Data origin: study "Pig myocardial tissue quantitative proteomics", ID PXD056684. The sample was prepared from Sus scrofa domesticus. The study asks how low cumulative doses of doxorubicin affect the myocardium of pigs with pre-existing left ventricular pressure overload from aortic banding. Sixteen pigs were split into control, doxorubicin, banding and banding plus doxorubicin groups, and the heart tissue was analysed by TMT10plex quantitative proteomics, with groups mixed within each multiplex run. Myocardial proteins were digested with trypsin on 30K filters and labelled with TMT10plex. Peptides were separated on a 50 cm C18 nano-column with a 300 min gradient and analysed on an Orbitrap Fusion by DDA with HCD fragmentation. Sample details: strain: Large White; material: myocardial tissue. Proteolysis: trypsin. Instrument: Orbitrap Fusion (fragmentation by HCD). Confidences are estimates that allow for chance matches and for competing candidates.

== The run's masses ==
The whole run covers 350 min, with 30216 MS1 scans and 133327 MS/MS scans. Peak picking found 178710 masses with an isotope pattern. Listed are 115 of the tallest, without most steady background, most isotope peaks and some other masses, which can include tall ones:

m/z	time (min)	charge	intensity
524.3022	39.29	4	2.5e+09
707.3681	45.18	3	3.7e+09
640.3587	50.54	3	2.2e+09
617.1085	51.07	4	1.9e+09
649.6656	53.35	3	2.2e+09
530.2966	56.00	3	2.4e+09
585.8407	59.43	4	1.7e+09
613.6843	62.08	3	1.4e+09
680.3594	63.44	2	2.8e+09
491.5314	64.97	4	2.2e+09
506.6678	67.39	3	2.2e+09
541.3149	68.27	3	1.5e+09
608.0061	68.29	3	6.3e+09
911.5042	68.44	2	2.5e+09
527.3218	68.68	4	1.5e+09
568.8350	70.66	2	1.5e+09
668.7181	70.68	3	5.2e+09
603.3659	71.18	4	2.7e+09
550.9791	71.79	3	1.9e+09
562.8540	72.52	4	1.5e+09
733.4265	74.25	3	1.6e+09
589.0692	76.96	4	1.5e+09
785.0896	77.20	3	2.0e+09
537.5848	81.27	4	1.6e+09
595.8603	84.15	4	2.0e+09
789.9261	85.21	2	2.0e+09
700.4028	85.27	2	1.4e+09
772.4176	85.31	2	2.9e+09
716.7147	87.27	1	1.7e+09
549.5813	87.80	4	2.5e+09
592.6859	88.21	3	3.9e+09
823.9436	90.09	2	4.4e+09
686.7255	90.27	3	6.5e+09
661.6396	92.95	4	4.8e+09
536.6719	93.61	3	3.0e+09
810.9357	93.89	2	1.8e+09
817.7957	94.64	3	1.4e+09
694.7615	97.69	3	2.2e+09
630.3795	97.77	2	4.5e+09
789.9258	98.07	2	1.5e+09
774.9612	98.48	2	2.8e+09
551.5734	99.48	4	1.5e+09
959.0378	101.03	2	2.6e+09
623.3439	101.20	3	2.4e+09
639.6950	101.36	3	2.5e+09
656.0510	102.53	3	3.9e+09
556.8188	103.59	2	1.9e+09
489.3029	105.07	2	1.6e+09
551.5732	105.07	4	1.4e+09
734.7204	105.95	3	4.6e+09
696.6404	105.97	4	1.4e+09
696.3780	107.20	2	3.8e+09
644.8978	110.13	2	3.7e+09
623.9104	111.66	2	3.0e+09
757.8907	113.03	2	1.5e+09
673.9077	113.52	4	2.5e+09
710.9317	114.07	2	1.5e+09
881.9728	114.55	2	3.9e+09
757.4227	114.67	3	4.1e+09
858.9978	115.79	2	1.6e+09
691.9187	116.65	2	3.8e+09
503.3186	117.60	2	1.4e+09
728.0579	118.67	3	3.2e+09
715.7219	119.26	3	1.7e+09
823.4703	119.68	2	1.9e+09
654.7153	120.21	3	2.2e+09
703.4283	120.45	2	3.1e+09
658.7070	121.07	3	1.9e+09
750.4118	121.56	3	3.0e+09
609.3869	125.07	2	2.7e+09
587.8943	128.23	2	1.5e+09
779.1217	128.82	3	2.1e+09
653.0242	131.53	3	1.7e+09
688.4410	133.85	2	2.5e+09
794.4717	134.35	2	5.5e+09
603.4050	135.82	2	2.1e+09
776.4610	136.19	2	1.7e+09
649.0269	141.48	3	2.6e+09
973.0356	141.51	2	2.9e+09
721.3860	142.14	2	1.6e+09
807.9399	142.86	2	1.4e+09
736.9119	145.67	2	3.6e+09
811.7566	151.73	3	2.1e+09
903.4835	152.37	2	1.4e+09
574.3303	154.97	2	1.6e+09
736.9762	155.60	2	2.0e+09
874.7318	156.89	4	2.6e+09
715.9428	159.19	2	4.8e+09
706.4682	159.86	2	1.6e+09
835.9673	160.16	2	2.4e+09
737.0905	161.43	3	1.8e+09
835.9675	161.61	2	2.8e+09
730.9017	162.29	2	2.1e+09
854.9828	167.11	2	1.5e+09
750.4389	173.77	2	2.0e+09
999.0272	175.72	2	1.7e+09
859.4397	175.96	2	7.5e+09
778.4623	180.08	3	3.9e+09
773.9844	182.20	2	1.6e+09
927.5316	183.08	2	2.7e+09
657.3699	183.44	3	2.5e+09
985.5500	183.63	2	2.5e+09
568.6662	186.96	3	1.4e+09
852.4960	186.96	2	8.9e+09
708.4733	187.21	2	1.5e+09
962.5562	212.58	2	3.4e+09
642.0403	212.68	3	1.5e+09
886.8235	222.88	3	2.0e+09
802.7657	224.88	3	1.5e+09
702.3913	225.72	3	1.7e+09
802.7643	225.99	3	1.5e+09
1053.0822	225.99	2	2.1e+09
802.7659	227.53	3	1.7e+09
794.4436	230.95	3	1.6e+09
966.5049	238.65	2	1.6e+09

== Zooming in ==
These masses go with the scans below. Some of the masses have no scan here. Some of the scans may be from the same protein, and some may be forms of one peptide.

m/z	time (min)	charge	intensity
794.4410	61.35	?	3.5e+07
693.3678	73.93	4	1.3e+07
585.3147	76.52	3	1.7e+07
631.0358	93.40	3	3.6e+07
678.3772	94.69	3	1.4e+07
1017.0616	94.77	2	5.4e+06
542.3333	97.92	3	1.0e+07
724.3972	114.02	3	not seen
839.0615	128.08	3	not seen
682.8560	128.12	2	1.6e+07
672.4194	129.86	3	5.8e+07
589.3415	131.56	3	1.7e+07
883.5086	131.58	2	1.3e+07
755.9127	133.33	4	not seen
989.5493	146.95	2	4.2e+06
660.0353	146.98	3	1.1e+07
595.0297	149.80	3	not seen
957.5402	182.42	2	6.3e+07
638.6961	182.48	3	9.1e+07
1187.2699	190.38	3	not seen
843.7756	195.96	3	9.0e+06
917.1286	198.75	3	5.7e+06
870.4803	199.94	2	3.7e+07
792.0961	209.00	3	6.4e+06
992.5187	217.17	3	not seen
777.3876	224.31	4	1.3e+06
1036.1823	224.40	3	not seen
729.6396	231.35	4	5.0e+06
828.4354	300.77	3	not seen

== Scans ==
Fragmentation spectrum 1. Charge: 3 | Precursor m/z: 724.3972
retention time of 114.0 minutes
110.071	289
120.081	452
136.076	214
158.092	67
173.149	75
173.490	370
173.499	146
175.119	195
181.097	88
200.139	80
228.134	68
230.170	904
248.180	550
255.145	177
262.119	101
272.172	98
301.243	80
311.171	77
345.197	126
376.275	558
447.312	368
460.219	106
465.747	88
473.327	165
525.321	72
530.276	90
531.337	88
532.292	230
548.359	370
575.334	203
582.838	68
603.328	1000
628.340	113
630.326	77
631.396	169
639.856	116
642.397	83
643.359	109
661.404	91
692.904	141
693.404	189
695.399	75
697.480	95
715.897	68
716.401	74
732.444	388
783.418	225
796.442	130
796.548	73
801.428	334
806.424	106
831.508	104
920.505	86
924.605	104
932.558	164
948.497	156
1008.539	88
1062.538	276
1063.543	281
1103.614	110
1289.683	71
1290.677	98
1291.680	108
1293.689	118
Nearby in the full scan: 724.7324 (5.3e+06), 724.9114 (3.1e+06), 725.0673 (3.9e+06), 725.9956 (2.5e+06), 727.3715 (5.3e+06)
Peak annotations: Imm-F (120.081), tag ion (230.170), y_1 (376.275), y_2 (447.312), int. PTFN (460.219), y_3-NH3 (531.337), b_4 (532.292), y_3 (548.359), a_5 (575.334), b_5 (603.328), y_4-CH4SO (631.396), y_4 (695.399), y_5-CH4SO (732.444), b_7-H2O (783.418), y_5 (796.442), b_7 (801.428), y_6-CH4SO (831.508), a_8 (920.505), y_7-CH4SO (932.558), b_8 (948.497), b_9 (1062.538), b_9 M+1 (1063.543)
Candidate: (tmt)-STGGAPTFNITVTM(ox)TAK(tmt) (99%)
Source protein: Profilin (PFN1, F1RFY1)
Another precursor seems to contribute: (tmt)-DANLYISGLPR, 2+, precursor 724.41. Ions: y_1 (175.119), y_2 (272.172), b_3 (530.276), b_4 (643.359), b_5 (806.424), y_10 (1103.614)

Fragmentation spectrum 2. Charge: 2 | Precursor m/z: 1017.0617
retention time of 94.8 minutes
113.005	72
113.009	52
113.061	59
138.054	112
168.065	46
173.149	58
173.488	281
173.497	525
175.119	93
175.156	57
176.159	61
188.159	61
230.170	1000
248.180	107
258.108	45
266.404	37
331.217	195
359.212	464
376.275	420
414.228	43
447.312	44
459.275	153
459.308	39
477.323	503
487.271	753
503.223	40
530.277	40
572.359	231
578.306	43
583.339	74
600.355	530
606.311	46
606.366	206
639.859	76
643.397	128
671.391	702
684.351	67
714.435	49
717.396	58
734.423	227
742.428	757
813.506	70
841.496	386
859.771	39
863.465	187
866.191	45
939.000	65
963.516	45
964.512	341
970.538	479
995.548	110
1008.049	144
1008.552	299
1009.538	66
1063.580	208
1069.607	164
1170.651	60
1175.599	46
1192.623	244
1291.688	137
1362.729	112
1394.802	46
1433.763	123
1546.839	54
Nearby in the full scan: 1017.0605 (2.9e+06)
Peak annotations: tag ion (230.170), int. EQ (258.108), a_1 (331.217), b_1 (359.212), y_1 (376.275), a_2 (459.275), y_2-H2O (459.308), y_2 (477.323), b_2 (487.271), a_3 (572.359), b_3 (600.355), y_3 (606.366), a_4 (643.397), b_4 (671.391), a_5 (714.435), y_4 (734.423), b_5 (742.428), a_6 (813.506), b_6 (841.496), y_5 (863.465), y_6 (964.512), b_7 (970.538), p-H2O^2 (1008.049), p-NH3^2 (1008.552), y_7 (1063.580), b_8 (1069.607), b_9 (1170.651), y_8-NH3 (1175.599), y_8 (1192.623), y_9 (1291.688), y_10 (1362.729), y_11 (1433.763), y_12 (1546.839)
Candidate: (tmt)-EQLAAVEVTEQETK(tmt) (99%)
Source protein: non-specific serine/threonine protein kinase (A0A8D1NFF7)

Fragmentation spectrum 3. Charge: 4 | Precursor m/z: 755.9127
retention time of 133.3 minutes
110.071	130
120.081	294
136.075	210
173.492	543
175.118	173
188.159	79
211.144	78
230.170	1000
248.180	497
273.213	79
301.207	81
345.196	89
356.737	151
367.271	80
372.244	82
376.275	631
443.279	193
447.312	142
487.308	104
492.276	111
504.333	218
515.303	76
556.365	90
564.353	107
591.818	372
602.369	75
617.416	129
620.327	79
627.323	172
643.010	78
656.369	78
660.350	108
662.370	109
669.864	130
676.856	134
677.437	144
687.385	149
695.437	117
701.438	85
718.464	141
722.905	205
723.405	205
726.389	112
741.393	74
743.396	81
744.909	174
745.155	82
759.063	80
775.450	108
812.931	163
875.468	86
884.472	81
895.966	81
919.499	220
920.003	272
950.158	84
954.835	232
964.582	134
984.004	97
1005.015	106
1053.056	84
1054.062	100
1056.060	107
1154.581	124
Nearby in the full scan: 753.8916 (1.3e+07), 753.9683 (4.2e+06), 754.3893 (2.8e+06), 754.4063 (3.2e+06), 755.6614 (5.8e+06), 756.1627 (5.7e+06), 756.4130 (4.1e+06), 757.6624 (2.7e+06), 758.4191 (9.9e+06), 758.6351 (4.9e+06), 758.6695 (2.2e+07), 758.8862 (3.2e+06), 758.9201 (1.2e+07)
Peak annotations: Imm-F (120.081), tag ion (230.170), a_1 (273.213), b_1 (301.207), b_5^2 (356.737), b_2 (372.244), y_1 (376.275), b_3 (443.279), y_2-NH3 (487.308), y_2 (504.333), b_4 (556.365), b_9^2 (591.818), y_3 (617.416), b_10^2 (620.327), b_11^2 (669.864), b_5-NH3 (695.437), y_4-NH3 (701.438), y_4 (718.464), b_12^2 (743.396), b_13-NH3^2 (812.931), y_14^2 (919.499), y_14^2 M+1 (920.003), b_17-NH3^2 (1005.015), y_18^2 (1154.581)
Candidate: (tmt)-AAALRPEEDGVFRPSEAFETLQK(tmt) isolated at M+1 (99%)
Source protein: Cytoskeleton-associated protein 4 (A0A480YZR2)

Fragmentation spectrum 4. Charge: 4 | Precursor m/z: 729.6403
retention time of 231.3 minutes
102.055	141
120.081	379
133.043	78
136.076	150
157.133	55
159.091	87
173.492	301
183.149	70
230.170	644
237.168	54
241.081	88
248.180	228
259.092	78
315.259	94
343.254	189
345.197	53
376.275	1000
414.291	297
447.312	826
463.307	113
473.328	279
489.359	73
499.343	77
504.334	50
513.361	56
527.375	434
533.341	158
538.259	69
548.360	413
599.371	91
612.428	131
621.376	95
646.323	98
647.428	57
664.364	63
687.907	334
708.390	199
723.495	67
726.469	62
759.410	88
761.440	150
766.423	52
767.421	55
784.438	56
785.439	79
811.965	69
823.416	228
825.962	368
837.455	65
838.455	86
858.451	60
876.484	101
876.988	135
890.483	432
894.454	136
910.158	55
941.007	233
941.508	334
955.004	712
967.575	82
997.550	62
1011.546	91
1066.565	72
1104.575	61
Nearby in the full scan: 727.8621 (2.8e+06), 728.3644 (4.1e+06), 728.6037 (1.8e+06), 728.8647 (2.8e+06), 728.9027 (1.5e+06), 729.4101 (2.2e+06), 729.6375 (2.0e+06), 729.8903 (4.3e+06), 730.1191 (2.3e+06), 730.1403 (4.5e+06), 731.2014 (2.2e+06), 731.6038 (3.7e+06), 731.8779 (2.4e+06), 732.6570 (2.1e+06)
Peak annotations: Imm-E (102.055), Imm-F (120.081), Imm-C(cam) (133.043), Imm-W (159.091), tag ion (230.170), int. EE-H2O (241.081), int. EE (259.092), a_1 (315.259), b_1 (343.254), y_1 (376.275), b_2 (414.291), y_2 (447.312), b_3 (527.375), b_7^2 (533.341), y_3 (548.360), b_10^2 (687.907), y_4 (708.390), b_5 (723.495), b_11^2 (761.440), y_5 (823.416), b_12^2 (825.962), b_13^2 (890.483), y_6 (894.454), b_14^2 (955.004), b_15^2 (1011.546), b_17^2 (1104.575)
Candidate: (tmt)-LALPVWRPPDFEEELADC(cam)TAK(tmt) (99%)
Source protein: non-specific serine/threonine protein kinase (A0A8D1NFF7)

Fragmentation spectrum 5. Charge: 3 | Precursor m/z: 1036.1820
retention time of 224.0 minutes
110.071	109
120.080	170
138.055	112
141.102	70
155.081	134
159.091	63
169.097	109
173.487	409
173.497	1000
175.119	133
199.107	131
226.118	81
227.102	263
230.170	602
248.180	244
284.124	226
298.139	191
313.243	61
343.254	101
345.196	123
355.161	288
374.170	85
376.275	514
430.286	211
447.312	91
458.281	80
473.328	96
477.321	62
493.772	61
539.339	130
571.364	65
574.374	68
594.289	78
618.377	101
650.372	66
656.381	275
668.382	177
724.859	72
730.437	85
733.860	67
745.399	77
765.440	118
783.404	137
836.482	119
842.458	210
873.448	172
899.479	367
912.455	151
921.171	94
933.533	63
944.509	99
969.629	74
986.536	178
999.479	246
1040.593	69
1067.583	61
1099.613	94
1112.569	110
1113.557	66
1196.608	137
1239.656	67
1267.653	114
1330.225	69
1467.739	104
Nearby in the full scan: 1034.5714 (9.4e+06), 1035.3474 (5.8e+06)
Peak annotations: Imm-F (120.080), Imm-W (159.091), int. GPA (226.118), tag ion (230.170), int. PGE (284.124), int. PAE (298.139), b_1 (343.254), int. GPAE (355.161), int. PEF (374.170), y_1 (376.275), b_2 (430.286), y_2 (539.339), y_3-H2O (650.372), b_4 (656.381), y_3 (668.382), y_11-H2O^2 (724.859), y_11^2 (733.860), y_4 (783.404), b_5 (842.458), b_6 (899.479), y_5 (912.455), y_6 (999.479), b_8 (1067.583), y_7 (1112.569), b_9 (1196.608), a_10 (1239.656), b_10 (1267.653)
Candidate: (tmt)-LSPEWGPAEAPEFPGEALSEDEYK(tmt) (99%)
Source protein: non-specific serine/threonine protein kinase (A0A8D1NFF7)

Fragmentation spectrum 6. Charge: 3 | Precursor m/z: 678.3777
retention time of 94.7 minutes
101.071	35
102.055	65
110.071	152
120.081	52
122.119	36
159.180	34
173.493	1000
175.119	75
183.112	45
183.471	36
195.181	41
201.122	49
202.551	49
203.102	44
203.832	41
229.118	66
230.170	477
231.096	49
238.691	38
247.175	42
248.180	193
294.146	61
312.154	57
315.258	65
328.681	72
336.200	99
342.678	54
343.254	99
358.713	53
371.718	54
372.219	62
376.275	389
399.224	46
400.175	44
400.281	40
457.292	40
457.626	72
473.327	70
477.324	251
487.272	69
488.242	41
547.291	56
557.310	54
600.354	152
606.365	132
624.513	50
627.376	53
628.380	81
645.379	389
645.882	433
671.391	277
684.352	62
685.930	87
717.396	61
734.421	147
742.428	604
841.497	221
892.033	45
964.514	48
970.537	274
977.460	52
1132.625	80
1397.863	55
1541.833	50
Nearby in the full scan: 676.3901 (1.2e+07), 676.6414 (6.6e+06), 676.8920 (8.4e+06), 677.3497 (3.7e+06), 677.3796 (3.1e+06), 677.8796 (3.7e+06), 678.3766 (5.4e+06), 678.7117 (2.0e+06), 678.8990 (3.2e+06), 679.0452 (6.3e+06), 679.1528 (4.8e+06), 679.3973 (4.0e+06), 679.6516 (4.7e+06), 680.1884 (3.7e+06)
Same neutral mass as scan 2, at another charge and at about the same time. Shared peaks include scan 2's b_5, b_6, b_7, y_1, y_2, y_3, y_4 and y_6.
Peak annotations: Imm-Q (101.071), Imm-E (102.055), tag ion (230.170), y_4-H2O^2 (358.713), y_1 (376.275), int. AVEV (399.224), y_2 (477.324), b_2 (487.272), b_3 (600.354), y_3 (606.365), b_4 (671.391), y_4 (734.421), b_5 (742.428), b_6 (841.497), y_6 (964.514), b_7 (970.537)
Candidate: (tmt)-EQLAAVEVTEQETK(tmt) (99%)
Source protein: non-specific serine/threonine protein kinase (A0A8D1NFF7)

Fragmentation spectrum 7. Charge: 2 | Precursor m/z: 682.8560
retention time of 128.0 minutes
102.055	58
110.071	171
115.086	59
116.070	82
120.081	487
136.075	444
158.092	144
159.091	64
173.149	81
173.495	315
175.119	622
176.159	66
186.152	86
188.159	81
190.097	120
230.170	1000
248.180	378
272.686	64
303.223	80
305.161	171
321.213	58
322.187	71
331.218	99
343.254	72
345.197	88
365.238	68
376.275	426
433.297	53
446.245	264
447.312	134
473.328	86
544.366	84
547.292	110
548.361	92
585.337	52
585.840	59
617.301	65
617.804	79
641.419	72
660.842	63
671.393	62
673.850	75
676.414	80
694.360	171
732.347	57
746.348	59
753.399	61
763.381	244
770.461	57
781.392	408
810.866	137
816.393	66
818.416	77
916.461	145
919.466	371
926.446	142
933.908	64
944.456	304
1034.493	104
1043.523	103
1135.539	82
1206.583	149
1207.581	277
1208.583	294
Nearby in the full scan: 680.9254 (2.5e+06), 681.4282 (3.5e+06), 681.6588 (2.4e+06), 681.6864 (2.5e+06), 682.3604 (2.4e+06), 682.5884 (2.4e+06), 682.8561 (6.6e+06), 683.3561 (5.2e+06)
Peak annotations: Imm-F (120.081), Imm-Y (136.075), y_1-NH3 (158.092), y_1 (175.119), tag ion (230.170), a_1 (303.223), y_2-NH3 (305.161), y_2 (322.187), b_1 (331.218), b_2 (446.245), b_3 (547.292), p-H2O^2 (673.850), b_4 (694.360), a_5 (753.399), b_5-H2O (763.381), b_5 (781.392), y_6 (818.416), a_6 (916.461), y_7 (919.466), b_6-H2O (926.446), b_6 (944.456), y_8 (1034.493), b_7 (1043.523)
Candidate: (tmt)-TDTFSYVFR (99%)
Source protein: non-specific serine/threonine protein kinase (A0A8D1NFF7)

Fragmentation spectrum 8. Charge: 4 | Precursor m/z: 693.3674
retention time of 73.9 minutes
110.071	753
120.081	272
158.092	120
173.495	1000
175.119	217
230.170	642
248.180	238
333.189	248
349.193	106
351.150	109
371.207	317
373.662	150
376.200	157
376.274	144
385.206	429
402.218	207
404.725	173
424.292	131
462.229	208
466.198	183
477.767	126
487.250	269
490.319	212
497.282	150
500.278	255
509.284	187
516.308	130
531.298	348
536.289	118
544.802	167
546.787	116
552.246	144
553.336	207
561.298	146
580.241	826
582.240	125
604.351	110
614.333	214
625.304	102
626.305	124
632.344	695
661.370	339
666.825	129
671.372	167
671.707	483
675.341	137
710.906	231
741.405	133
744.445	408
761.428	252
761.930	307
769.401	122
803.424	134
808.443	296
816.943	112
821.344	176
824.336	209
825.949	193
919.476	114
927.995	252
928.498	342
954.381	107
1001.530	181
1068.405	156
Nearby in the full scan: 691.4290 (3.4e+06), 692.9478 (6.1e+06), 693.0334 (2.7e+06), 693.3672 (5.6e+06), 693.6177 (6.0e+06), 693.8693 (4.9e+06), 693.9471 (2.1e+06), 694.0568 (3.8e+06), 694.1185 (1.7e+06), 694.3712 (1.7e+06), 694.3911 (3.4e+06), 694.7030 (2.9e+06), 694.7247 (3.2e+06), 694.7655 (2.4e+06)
Peak annotations: Imm-H (110.071), Imm-F (120.081), tag ion (230.170), b_5-H2O^2 (376.200), y_1 (376.274), b_5^2 (385.206), y_4^2 (424.292), b_7^2 (487.250), y_3 (490.319), b_3 (531.298), y_6^2 (553.336), a_4 (604.351), b_4-H2O (614.333), b_9^2 (625.304), b_4 (632.344), y_8^2 (661.370), b_10-H2O^2 (666.825), y_9^2 (710.906), a_5 (741.405), y_10^2 (761.428), y_10^2 M+1 (761.930), b_5 (769.401), y_11-H2O^2 (816.943), y_11^2 (825.949), y_13-NH3^2 (919.476), y_13^2 (927.995), y_13^2 M+1 (928.498), y_14^2 (1001.530)
Candidate: (tmt)-ATETHFGFETVSEEEK(tmt)GGK(tmt) (99%)
Source protein: 2-methoxy-6-polyprenyl-1,4-benzoquinol methylase, mitochondrial (COQ5, F1RJK0)

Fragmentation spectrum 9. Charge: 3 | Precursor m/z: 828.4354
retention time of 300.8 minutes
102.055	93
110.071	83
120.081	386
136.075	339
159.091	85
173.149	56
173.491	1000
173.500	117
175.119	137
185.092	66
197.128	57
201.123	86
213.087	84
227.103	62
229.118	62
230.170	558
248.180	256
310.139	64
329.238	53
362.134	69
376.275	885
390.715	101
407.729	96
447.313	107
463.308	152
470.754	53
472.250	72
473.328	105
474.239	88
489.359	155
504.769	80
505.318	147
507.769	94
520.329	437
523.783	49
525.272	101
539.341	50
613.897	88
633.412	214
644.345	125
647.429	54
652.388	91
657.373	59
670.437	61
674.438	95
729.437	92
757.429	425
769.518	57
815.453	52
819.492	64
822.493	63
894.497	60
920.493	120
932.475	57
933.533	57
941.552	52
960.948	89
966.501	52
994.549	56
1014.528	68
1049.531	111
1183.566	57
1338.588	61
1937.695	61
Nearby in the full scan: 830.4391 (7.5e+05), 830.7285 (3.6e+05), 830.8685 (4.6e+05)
Peak annotations: Imm-E (102.055), Imm-Y (136.075), Imm-W (159.091), tag ion (230.170), y_1 (376.275), y_2 (463.308), b_2 (474.239), y_3 (520.329), y_4 (633.412), b_4 (644.345), a_5 (729.437), b_5 (757.429), y_5 (819.492), b_6 (920.493), y_6 (933.533), b_7 (1049.531)
Candidate: (tmt)-EDLGLYEC(cam)ELVNWLGSK(tmt) (99%)
Source protein: non-specific serine/threonine protein kinase (A0A8D1NFF7)

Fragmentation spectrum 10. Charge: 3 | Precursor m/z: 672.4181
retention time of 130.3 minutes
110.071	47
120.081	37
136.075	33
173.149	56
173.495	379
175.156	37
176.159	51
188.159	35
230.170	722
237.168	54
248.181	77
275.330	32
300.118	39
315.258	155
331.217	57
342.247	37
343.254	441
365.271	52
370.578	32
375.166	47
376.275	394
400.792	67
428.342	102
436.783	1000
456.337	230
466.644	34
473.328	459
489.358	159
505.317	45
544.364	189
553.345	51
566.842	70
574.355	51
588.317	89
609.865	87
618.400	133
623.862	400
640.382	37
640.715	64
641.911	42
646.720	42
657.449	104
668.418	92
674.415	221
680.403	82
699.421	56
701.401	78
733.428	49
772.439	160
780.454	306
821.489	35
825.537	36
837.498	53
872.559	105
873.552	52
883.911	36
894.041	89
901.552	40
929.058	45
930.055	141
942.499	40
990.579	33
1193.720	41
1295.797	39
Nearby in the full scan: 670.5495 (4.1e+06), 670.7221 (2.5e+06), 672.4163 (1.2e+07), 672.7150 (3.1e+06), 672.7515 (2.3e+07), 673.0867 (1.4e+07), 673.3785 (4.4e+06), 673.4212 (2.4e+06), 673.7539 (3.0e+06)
Peak annotations: tag ion (230.170), int. PDS (300.118), a_1 (315.258), b_1 (343.254), y_1 (376.275), a_2 (428.342), b_2 (456.337), y_2 (505.317), y_6^2 (574.355), y_3 (618.400), b_8^2 (641.911), b_4 (668.418), y_8^2 (674.415), b_9^2 (699.421), y_4 (733.428), y_10^2 (780.454)
Candidate: (tmt)-LIPDSIGK(tmt)DIEK(tmt) (99%)
Source protein: Small ribosomal subunit protein eS1 (RPS3A, A0A8D0HTJ0)

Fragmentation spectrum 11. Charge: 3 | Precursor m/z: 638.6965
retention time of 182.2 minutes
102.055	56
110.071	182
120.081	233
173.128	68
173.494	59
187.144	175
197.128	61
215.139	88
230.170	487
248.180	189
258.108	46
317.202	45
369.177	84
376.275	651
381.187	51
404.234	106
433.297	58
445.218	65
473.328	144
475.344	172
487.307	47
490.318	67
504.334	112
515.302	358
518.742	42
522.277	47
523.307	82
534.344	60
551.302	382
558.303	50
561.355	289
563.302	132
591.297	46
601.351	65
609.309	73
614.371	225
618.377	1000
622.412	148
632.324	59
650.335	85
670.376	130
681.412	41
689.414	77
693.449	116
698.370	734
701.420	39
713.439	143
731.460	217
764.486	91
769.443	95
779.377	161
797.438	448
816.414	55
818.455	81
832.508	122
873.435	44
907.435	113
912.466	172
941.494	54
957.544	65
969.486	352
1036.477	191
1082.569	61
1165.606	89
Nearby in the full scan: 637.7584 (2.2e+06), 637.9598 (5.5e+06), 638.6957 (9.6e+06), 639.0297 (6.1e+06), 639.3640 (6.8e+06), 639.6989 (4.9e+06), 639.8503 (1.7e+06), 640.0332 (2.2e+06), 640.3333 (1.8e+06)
Peak annotations: Imm-F (120.081), int. LT-CO (187.144), int. LT-H2O (197.128), int. LT (215.139), tag ion (230.170), b_1 (317.202), y_1 (376.275), b_2 (404.234), y_2-NH3 (487.307), y_2 (504.334), a_3 (523.307), b_3 (551.302), y_3 (561.355), y_4-NH3 (601.351), y_4 (618.377), a_4 (670.376), b_4 (698.370), y_5 (731.460), a_5 (769.443), b_5 (797.438), y_6 (832.508), b_6 (912.466), a_7 (941.494), p^2 (957.544), b_7 (969.486), b_8 (1082.569), b_9-H2O (1165.606)
Candidate: (tmt)-SSFFVN(deam)GLTLGGQK(tmt) (99%)
Source protein: Profilin (PFN1, F1RFY1)

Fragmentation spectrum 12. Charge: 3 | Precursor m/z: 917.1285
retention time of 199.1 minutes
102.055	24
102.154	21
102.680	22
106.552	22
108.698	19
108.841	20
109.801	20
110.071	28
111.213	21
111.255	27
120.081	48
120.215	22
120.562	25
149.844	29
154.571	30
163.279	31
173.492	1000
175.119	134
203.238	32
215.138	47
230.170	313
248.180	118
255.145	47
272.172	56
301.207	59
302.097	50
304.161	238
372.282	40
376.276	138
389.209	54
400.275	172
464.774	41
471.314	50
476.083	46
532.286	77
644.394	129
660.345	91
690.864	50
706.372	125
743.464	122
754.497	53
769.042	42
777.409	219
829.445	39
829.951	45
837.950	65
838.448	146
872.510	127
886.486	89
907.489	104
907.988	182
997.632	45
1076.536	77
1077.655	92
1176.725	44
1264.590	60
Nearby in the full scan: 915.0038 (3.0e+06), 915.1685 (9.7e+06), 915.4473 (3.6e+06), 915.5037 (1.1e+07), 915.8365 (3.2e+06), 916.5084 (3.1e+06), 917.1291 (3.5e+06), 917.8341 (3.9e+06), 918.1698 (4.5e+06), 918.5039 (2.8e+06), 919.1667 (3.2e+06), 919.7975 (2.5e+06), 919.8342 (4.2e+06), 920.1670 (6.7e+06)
Peak annotations: Imm-E (102.055), Imm-F (120.081), y_1 (175.119), tag ion (230.170), y_2-NH3 (255.145), y_2 (272.172), b_1 (301.207), int. GED (302.097), a_2 (372.282), b_2 (400.275), y_4 (532.286), b_4 (644.394), y_6 (660.345), b_5 (743.464), b_6 (872.510), y_11 (1264.590)
Candidate: (tmt)-AVPFVEGEDAQITC(cam)TIEGAPYPR (90%)
Source protein: non-specific serine/threonine protein kinase (A0A8D1NFF7)

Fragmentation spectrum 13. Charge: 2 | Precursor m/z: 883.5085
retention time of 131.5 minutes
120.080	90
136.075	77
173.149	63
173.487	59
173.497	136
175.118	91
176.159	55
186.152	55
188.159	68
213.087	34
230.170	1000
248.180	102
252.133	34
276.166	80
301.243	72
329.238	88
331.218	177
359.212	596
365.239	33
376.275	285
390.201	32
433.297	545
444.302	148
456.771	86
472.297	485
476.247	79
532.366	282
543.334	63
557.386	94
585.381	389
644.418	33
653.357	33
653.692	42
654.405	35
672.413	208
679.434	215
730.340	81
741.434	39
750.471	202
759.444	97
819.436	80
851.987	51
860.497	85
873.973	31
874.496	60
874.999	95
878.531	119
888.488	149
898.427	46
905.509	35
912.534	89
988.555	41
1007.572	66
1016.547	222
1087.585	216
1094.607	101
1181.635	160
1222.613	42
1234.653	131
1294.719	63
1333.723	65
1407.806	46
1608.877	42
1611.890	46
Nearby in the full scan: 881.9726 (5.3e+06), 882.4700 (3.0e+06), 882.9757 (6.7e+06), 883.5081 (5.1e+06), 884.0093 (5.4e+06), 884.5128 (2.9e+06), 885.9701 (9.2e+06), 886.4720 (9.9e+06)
Peak annotations: Imm-F (120.080), tag ion (230.170), a_1 (331.218), b_1 (359.212), y_1 (376.275), y_2 (433.297), a_2 (444.302), b_2 (472.297), y_3 (532.366), a_3 (557.386), b_3 (585.381), a_4 (644.418), b_4-H2O (654.405), b_4 (672.413), y_4 (679.434), b_5-H2O (741.434), y_5 (750.471), b_5 (759.444), a_6 (860.497), p-H2O^2 (874.496), p-NH3^2 (874.999), y_6 (878.531), b_6 (888.488), a_7 (988.555), y_7 (1007.572), b_7 (1016.547), b_8 (1087.585), y_8 (1094.607), y_9 (1181.635), b_9 (1234.653), y_10 (1294.719), b_10 (1333.723), y_11 (1407.806)
Candidate: (tmt)-ELLSSEQAFVGK(tmt) (99%)
Source protein: non-specific serine/threonine protein kinase (A0A8D1NFF7)

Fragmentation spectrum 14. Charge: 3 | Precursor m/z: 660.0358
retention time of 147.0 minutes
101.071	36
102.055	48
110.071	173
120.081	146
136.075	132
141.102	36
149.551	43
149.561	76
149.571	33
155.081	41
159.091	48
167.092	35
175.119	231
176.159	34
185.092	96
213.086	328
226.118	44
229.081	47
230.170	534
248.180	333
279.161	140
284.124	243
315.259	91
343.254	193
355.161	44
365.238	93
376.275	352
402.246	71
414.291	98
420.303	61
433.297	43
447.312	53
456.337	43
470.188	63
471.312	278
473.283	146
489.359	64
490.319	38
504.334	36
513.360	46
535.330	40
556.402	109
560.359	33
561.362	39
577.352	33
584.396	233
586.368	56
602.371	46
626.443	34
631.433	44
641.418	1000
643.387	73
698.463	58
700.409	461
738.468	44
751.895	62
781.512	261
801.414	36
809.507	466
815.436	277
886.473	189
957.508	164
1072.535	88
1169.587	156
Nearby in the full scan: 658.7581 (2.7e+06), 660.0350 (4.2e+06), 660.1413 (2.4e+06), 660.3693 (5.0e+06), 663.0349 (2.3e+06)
Peak annotations: int. GP (155.081), y_1 (175.119), int. PD-CO (185.092), int. PD (213.086), int. GPA (226.118), tag ion (230.170), int. APD (284.124), a_1 (315.259), b_1 (343.254), int. APDA (355.161), y_4 (402.246), b_2 (414.291), int. PDAAD (470.188), b_3 (471.312), y_5 (473.283), a_4 (556.402), b_4 (584.396), y_6 (586.368), b_5 (641.418), y_7 (643.387), y_8 (700.409), b_6 (738.468), a_7 (781.512), b_7 (809.507), y_9 (815.436), y_10 (886.473), y_11 (957.508), y_12 (1072.535), y_13 (1169.587)
Candidate: (tmt)-LAGLGPAPDAADGGLAGAVR (99%)
Source protein: Cytoskeleton-associated protein 4 (A0A480YZR2)

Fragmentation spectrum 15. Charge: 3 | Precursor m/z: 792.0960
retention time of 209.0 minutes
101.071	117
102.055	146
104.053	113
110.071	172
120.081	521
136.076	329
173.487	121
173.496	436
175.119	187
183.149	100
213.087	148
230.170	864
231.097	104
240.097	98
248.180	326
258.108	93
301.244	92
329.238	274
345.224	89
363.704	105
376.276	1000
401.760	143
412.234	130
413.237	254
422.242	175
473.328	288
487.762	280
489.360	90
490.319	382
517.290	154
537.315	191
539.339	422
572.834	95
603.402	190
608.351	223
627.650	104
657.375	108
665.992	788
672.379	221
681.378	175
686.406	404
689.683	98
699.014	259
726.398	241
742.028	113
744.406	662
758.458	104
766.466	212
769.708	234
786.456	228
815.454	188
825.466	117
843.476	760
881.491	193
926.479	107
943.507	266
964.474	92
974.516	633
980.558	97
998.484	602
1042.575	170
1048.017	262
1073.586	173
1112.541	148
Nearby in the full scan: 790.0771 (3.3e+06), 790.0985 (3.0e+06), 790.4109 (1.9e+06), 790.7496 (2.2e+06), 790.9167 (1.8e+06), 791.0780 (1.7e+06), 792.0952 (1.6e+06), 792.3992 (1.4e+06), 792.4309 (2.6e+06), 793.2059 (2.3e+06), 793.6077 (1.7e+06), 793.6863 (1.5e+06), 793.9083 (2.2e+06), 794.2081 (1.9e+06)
Peak annotations: Imm-Q (101.071), Imm-E (102.055), Imm-M (104.053), Imm-F (120.081), Imm-Y (136.076), tag ion (230.170), int. QE-H2O (240.097), int. QE (258.108), a_1 (301.244), b_1 (329.238), y_1 (376.276), y_2 (539.339), b_4 (657.375), y_3 (686.406), b_5-H2O (726.398), b_5 (744.406), y_4 (815.454), b_6-H2O (825.466), b_6 (843.476), y_5-NH3 (926.479), y_5 (943.507), b_7 (974.516), y_6 (1042.575), b_8 (1073.586)
Candidate: (tmt)-VQAESVMVSTAVQEFYK(tmt) (99%)
Source protein: non-specific serine/threonine protein kinase (A0A8D1NFF7)

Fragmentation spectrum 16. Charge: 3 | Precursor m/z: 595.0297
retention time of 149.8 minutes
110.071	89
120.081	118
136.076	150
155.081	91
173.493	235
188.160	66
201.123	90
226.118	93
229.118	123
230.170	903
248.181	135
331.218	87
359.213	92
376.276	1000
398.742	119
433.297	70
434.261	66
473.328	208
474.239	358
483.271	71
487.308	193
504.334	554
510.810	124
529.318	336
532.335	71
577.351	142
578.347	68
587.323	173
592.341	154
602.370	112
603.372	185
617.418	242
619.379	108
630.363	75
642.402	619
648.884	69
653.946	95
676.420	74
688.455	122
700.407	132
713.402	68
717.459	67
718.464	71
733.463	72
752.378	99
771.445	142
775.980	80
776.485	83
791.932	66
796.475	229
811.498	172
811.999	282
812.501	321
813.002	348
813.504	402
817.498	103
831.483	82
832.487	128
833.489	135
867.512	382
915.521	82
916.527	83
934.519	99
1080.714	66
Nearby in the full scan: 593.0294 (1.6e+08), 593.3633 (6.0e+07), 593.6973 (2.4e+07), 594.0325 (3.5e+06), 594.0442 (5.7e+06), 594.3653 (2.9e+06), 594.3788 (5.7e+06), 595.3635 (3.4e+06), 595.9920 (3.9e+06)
Peak annotations: int. PGA (226.118), tag ion (230.170), y_1 (376.276), y_2-NH3 (487.308), y_2 (504.334), b_3 (529.318), y_3 (617.418), b_4 (642.402), y_4 (688.455), b_6 (796.475), y_5 (817.498), b_7 (867.512)
Candidate: (tmt)-VAELPGAVEALQK(tmt) (99%)
Source protein: Cytoskeleton-associated protein 4 (A0A480YZR2)

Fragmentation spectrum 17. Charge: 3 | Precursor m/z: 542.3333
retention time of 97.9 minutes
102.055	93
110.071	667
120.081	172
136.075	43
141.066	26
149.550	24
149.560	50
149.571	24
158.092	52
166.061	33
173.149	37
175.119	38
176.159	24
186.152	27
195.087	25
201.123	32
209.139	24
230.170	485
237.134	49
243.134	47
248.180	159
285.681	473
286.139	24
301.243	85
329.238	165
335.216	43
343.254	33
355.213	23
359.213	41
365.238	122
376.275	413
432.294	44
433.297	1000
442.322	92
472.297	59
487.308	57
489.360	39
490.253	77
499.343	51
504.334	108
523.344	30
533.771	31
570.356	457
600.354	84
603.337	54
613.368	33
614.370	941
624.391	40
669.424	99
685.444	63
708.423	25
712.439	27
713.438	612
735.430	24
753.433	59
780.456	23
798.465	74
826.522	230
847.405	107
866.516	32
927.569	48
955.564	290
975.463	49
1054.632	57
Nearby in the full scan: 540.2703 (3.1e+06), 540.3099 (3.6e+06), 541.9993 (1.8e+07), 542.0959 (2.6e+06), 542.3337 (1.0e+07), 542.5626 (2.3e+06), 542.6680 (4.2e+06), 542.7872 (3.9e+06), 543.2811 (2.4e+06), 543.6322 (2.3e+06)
Peak annotations: Imm-E (102.055), Imm-H (110.071), int. HG (195.087), int. VH-CO (209.139), tag ion (230.170), int. VH (237.134), int. IE (243.134), y_3^2 (285.681), int. LGD (286.139), a_1 (301.243), b_1 (329.238), y_4^2 (335.216), y_1 (376.275), y_2 (433.297), b_2 (442.322), b_3 (499.343), y_3 (570.356), b_4 (614.370), y_4 (669.424), a_5 (685.444), b_5 (713.438), y_5-H2O (780.456), y_5 (798.465), b_6 (826.522), a_7 (927.569), b_7 (955.564), b_8 (1054.632)
Candidate: (tmt)-VLGDVIEVHGK(tmt) isolated at M+1 (90%)
Source protein: Alpha-crystallin B chain (CRYAB, Q7M2W6)

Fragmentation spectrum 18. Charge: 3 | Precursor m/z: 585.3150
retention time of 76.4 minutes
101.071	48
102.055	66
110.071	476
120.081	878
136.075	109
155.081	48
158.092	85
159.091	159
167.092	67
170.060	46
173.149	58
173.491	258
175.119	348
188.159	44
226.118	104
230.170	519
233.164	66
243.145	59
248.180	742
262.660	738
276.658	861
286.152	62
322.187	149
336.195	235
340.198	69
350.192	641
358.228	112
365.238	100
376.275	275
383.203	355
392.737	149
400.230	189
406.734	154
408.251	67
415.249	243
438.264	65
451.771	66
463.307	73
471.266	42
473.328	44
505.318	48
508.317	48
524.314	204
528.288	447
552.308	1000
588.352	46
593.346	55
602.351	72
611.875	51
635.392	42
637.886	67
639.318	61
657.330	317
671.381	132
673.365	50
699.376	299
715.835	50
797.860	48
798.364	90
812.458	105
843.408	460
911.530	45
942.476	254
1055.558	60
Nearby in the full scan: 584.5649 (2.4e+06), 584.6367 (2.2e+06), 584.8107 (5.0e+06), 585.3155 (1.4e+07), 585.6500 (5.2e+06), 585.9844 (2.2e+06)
Peak annotations: Imm-Q (101.071), Imm-E (102.055), Imm-H (110.071), Imm-F (120.081), int. PG (155.081), y_1-NH3 (158.092), Imm-W (159.091), y_1 (175.119), int. GAP (226.118), tag ion (230.170), b_3^2 (276.658), y_3-NH3 (286.152), b_4^2 (350.192), b_1 (358.228), y_4-NH3 (383.203), y_4 (400.230), b_5^2 (406.734), b_2 (415.249), y_5 (471.266), a_3 (524.314), y_6 (528.288), b_3 (552.308), y_7-H2O (639.318), y_7 (657.330), a_4 (671.381), b_4 (699.376), b_5 (812.458), y_8 (843.408), b_6 (911.530), y_9 (942.476), y_10 (1055.558)
Candidate: (tmt)-QGHFIVWEGAPGAR (99%)
Source protein: non-specific serine/threonine protein kinase (A0A8D1NFF7)

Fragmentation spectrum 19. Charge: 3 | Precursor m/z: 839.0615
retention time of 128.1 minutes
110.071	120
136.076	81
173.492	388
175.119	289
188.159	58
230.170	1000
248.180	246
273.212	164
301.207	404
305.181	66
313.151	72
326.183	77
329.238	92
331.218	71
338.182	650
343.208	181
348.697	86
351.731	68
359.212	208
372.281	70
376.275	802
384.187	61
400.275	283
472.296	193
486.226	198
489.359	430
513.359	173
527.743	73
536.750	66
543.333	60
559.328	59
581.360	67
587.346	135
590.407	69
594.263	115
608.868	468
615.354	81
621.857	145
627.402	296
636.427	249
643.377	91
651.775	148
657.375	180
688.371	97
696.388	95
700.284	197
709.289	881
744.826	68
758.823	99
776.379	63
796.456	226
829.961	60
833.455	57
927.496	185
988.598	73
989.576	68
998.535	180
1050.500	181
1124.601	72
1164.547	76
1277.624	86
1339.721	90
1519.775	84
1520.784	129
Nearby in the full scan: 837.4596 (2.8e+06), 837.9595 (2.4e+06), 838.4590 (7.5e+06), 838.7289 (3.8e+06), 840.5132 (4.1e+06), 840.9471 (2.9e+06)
Peak annotations: Imm-H (110.071), tag ion (230.170), b_3^2 (305.181), a_1 (331.218), int. LHS (338.182), b_4^2 (348.697), b_1 (359.212), y_1 (376.275), b_2 (472.296), b_6^2 (486.226), y_2 (489.359), b_7-H2O^2 (527.743), b_7^2 (536.750), a_3 (581.360), b_8^2 (594.263), y_3 (636.427), b_9^2 (651.775), b_4 (696.388), b_10-H2O^2 (700.284), b_10^2 (709.289), b_11^2 (758.823), y_4 (796.456), y_5 (927.496), y_6 (998.535)
Candidate: (tmt)-ELHSC(cam)DTDDDVAMC(cam)FIK(tmt) isolated at M+1 (99%)
Source protein: non-specific serine/threonine protein kinase (A0A8D1NFF7)

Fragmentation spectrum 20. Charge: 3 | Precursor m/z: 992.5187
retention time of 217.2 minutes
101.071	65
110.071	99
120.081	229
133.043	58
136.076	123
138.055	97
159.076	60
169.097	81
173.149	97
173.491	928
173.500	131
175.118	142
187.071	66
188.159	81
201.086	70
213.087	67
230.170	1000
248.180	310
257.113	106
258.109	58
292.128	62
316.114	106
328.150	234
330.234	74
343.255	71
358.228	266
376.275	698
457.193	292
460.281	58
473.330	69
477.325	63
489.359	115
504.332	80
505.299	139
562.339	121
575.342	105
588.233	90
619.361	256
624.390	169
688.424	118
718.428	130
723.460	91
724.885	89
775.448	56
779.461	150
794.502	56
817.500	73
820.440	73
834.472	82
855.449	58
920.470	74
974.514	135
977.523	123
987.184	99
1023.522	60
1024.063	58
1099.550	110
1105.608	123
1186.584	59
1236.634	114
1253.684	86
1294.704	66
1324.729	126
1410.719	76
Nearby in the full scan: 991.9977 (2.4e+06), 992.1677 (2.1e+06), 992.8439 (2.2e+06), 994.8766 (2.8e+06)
Peak annotations: Imm-Q (101.071), Imm-F (120.081), tag ion (230.170), int. EDA (316.114), a_1 (330.234), b_1 (358.228), y_1 (376.275), y_2 (504.332), b_2 (505.299), y_5 (779.461), b_11^2 (920.470), y_7 (1023.522)
Candidate: (tmt)-QFPSQEEFK(tmt)EMIEDAGFQK(tmt) (90%)
Source protein: 2-methoxy-6-polyprenyl-1,4-benzoquinol methylase, mitochondrial (COQ5, F1RJK0)

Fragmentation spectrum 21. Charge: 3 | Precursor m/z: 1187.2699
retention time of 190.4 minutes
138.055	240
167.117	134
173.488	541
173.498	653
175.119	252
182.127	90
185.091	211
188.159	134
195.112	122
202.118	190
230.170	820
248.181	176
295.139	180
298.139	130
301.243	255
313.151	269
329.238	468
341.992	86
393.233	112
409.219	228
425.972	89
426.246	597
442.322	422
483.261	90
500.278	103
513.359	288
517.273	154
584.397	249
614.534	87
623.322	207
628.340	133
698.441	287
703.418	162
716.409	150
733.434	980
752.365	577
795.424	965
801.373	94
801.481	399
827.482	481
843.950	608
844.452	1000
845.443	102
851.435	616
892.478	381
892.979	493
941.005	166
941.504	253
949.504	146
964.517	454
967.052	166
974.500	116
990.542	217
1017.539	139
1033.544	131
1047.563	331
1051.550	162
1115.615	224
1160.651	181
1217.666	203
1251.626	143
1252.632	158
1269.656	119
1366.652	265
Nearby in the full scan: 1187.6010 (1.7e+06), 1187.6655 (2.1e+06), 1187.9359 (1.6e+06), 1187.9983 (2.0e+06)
Peak annotations: y_1 (175.119), y_3^2 (202.118), tag ion (230.170), int. PSQ-H2O (295.139), int. PSQ (313.151), b_1 (393.233), y_4 (500.278), b_3 (623.322), y_5 (628.340), b_4 (752.365), y_13^2 (795.424), y_14^2 (843.950), y_14^2 M+1 (844.452), b_5 (851.435), y_15^2 (892.478), y_15^2 M+1 (892.979), y_16^2 (941.005), y_16^2 M+1 (941.504), b_6 (964.517), y_8 (1017.539), b_7-H2O (1033.544), b_7 (1051.550), b_9 (1251.626), b_9 M+1 (1252.632), b_10 (1366.652)
Candidate: (tmt)-YTEEVLSAEDPSQPPPPPLQHFLEQPVER isolated at M+1 (98%)
Source protein: non-specific serine/threonine protein kinase (A0A8D1NFF7)

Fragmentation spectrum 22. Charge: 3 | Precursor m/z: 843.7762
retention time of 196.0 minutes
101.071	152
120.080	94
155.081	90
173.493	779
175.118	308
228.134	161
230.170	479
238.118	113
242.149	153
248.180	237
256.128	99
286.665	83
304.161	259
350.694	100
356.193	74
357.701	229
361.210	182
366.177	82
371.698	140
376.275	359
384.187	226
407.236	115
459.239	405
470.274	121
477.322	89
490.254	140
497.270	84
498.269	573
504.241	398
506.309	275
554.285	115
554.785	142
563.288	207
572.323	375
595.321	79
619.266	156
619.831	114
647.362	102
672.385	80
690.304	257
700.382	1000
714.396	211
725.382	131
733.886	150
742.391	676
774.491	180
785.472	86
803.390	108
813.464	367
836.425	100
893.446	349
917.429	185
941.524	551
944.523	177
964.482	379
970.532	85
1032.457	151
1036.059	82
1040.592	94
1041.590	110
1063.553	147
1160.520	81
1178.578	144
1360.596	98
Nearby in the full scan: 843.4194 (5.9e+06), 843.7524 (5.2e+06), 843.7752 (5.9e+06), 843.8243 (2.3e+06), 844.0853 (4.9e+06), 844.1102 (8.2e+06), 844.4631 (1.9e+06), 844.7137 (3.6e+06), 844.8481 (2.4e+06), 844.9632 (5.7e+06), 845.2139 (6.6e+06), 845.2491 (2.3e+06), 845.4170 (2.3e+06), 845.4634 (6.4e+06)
Peak annotations: Imm-Q (101.071), Imm-F (120.080), y_1 (175.118), int. VAG (228.134), tag ion (230.170), int. PGT-H2O (238.118), int. PGT (256.128), b_1 (361.210), b_4^2 (371.698), int. PGTQ (384.187), a_2 (470.274), b_7-H2O^2 (490.254), int. PGTQL (497.270), b_2 (498.269), y_4 (506.309), b_8-H2O^2 (554.285), b_8-H2O^2 M+1 (554.785), b_8^2 (563.288), b_3 (595.321), b_9^2 (619.831), a_4 (714.396), b_11^2 (733.886), b_4 (742.391), y_8 (836.425), y_9 (893.446), y_10 (964.482), y_11 (1063.553), y_12 (1178.578)
Candidate: (tmt)-MHPFPGTQLLDVAGGTGDIAFR (99%)
Source protein: 2-methoxy-6-polyprenyl-1,4-benzoquinol methylase, mitochondrial (COQ5, F1RJK0)
Another precursor seems to contribute: (tmt)-NDLQLQVQAEQDNLADAEER, 3+, precursor 843.42. Ions: y_2 (304.161), b_2 (459.239), y_4 (504.241), b_3 (572.323), y_5 (619.266), y_6 (690.304), b_4 (700.382), y_7 (803.390), b_5 (813.464), y_8 (917.429), b_6 (941.524), y_9 (1032.457), b_7 (1040.592), y_10 (1160.520), y_12 (1360.596)

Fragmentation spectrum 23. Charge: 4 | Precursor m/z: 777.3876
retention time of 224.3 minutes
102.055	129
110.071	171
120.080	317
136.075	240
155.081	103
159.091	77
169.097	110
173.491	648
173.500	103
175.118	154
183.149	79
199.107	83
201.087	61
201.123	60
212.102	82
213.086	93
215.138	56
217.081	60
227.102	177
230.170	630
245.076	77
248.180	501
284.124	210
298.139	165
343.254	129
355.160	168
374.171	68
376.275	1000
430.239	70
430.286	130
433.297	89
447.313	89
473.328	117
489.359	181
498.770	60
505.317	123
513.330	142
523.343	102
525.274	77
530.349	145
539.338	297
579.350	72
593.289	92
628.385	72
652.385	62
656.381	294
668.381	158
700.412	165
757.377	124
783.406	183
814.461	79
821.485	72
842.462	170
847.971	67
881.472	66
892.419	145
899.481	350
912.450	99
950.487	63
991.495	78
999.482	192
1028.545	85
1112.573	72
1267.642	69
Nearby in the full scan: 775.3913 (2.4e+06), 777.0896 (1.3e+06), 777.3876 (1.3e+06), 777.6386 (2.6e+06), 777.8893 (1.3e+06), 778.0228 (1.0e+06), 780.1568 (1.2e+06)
Same neutral mass as scan 5, at another charge and at about the same time. Recurring here: that scan's b_10, y_1, y_2, y_3, y_4, y_5, y_6 and y_7.
Peak annotations: Imm-E (102.055), Imm-F (120.080), Imm-Y (136.075), Imm-W (159.091), tag ion (230.170), int. PGE (284.124), int. PAE (298.139), b_1 (343.254), int. GPAE (355.160), int. PEF (374.171), y_1 (376.275), b_2 (430.286), y_2 (539.338), a_4 (628.385), b_4 (656.381), y_3 (668.381), y_4 (783.406), a_5 (814.461), b_5 (842.462), b_6-H2O (881.472), b_6 (899.481), y_5 (912.450), y_6 (999.482), y_7 (1112.573), b_10 (1267.642)
Candidate: (tmt)-LSPEWGPAEAPEFPGEALSEDEYK(tmt) (99%)
Source protein: non-specific serine/threonine protein kinase (A0A8D1NFF7)

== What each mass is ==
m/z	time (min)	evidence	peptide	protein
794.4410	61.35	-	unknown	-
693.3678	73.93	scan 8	(tmt)-ATETHFGFETVSEEEK(tmt)GGK(tmt)	COQ5
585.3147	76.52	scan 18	(tmt)-QGHFIVWEGAPGAR	non-specific serine/threonine protein kinase (A0A8D1NFF7)
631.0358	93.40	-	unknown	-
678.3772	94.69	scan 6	(tmt)-EQLAAVEVTEQETK(tmt)	non-specific serine/threonine protein kinase (A0A8D1NFF7)
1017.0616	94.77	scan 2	(tmt)-EQLAAVEVTEQETK(tmt)	non-specific serine/threonine protein kinase (A0A8D1NFF7)
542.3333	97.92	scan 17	(tmt)-VLGDVIEVHGK(tmt) isolated at M+1	CRYAB
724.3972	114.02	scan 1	(tmt)-STGGAPTFNITVTM(ox)TAK(tmt)	PFN1
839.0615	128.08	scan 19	(tmt)-ELHSC(cam)DTDDDVAMC(cam)FIK(tmt) isolated at M+1	non-specific serine/threonine protein kinase (A0A8D1NFF7)
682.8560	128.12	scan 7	(tmt)-TDTFSYVFR	non-specific serine/threonine protein kinase (A0A8D1NFF7)
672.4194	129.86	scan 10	(tmt)-LIPDSIGK(tmt)DIEK(tmt)	RPS3A
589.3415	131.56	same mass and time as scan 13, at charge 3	(tmt)-ELLSSEQAFVGK(tmt)	non-specific serine/threonine protein kinase (A0A8D1NFF7)
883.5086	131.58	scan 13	(tmt)-ELLSSEQAFVGK(tmt)	non-specific serine/threonine protein kinase (A0A8D1NFF7)
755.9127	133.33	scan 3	(tmt)-AAALRPEEDGVFRPSEAFETLQK(tmt) isolated at M+1	Cytoskeleton-associated protein 4 (A0A480YZR2)
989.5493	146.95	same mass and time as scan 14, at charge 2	(tmt)-LAGLGPAPDAADGGLAGAVR	Cytoskeleton-associated protein 4 (A0A480YZR2)
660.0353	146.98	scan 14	(tmt)-LAGLGPAPDAADGGLAGAVR	Cytoskeleton-associated protein 4 (A0A480YZR2)
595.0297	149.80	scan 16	(tmt)-VAELPGAVEALQK(tmt)	Cytoskeleton-associated protein 4 (A0A480YZR2)
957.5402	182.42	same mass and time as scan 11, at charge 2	(tmt)-SSFFVN(deam)GLTLGGQK(tmt)	PFN1
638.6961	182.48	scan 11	(tmt)-SSFFVN(deam)GLTLGGQK(tmt)	PFN1
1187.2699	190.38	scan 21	(tmt)-YTEEVLSAEDPSQPPPPPLQHFLEQPVER isolated at M+1	non-specific serine/threonine protein kinase (A0A8D1NFF7)
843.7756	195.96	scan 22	(tmt)-MHPFPGTQLLDVAGGTGDIAFR	COQ5
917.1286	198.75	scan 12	(tmt)-AVPFVEGEDAQITC(cam)TIEGAPYPR	non-specific serine/threonine protein kinase (A0A8D1NFF7)
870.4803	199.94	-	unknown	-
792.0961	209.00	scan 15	(tmt)-VQAESVMVSTAVQEFYK(tmt)	non-specific serine/threonine protein kinase (A0A8D1NFF7)
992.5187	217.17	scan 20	(tmt)-QFPSQEEFK(tmt)EMIEDAGFQK(tmt)	COQ5
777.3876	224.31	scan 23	(tmt)-LSPEWGPAEAPEFPGEALSEDEYK(tmt)	non-specific serine/threonine protein kinase (A0A8D1NFF7)
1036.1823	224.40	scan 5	(tmt)-LSPEWGPAEAPEFPGEALSEDEYK(tmt)	non-specific serine/threonine protein kinase (A0A8D1NFF7)
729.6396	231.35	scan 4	(tmt)-LALPVWRPPDFEEELADC(cam)TAK(tmt)	non-specific serine/threonine protein kinase (A0A8D1NFF7)
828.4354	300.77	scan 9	(tmt)-EDLGLYEC(cam)ELVNWLGSK(tmt)	non-specific serine/threonine protein kinase (A0A8D1NFF7)

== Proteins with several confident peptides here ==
- Scans 1 and 11: 2 peptides of Profilin (PFN1, F1RFY1). These scans cover residues 140-153 and 175-191 of its 223 residues.
- Scans 2, 4, 5, 6, 7, 9, 12, 13, 15, 18, 19, 21 and 23: 11 peptides of non-specific serine/threonine protein kinase (A0A8D1NFF7). These scans cover residues 6223-6246, 6255-6266, 6312-6328, 6344-6360, 6362-6390, 6454-6467, 6495-6503, 6553-6573, 6663-6685, 6722-6738 and 6760-6773 of its 7155 residues.
- Scans 3, 14 and 16: 3 peptides of Cytoskeleton-associated protein 4 (A0A480YZR2). These scans cover residues 373-395, 446-465 and 485-497 of its 592 residues.
- Scans 8, 20 and 22: 3 peptides of 2-methoxy-6-polyprenyl-1,4-benzoquinol methylase, mitochondrial (COQ5, F1RJK0). These scans cover residues 75-93, 128-149 and 316-334 of its 353 residues.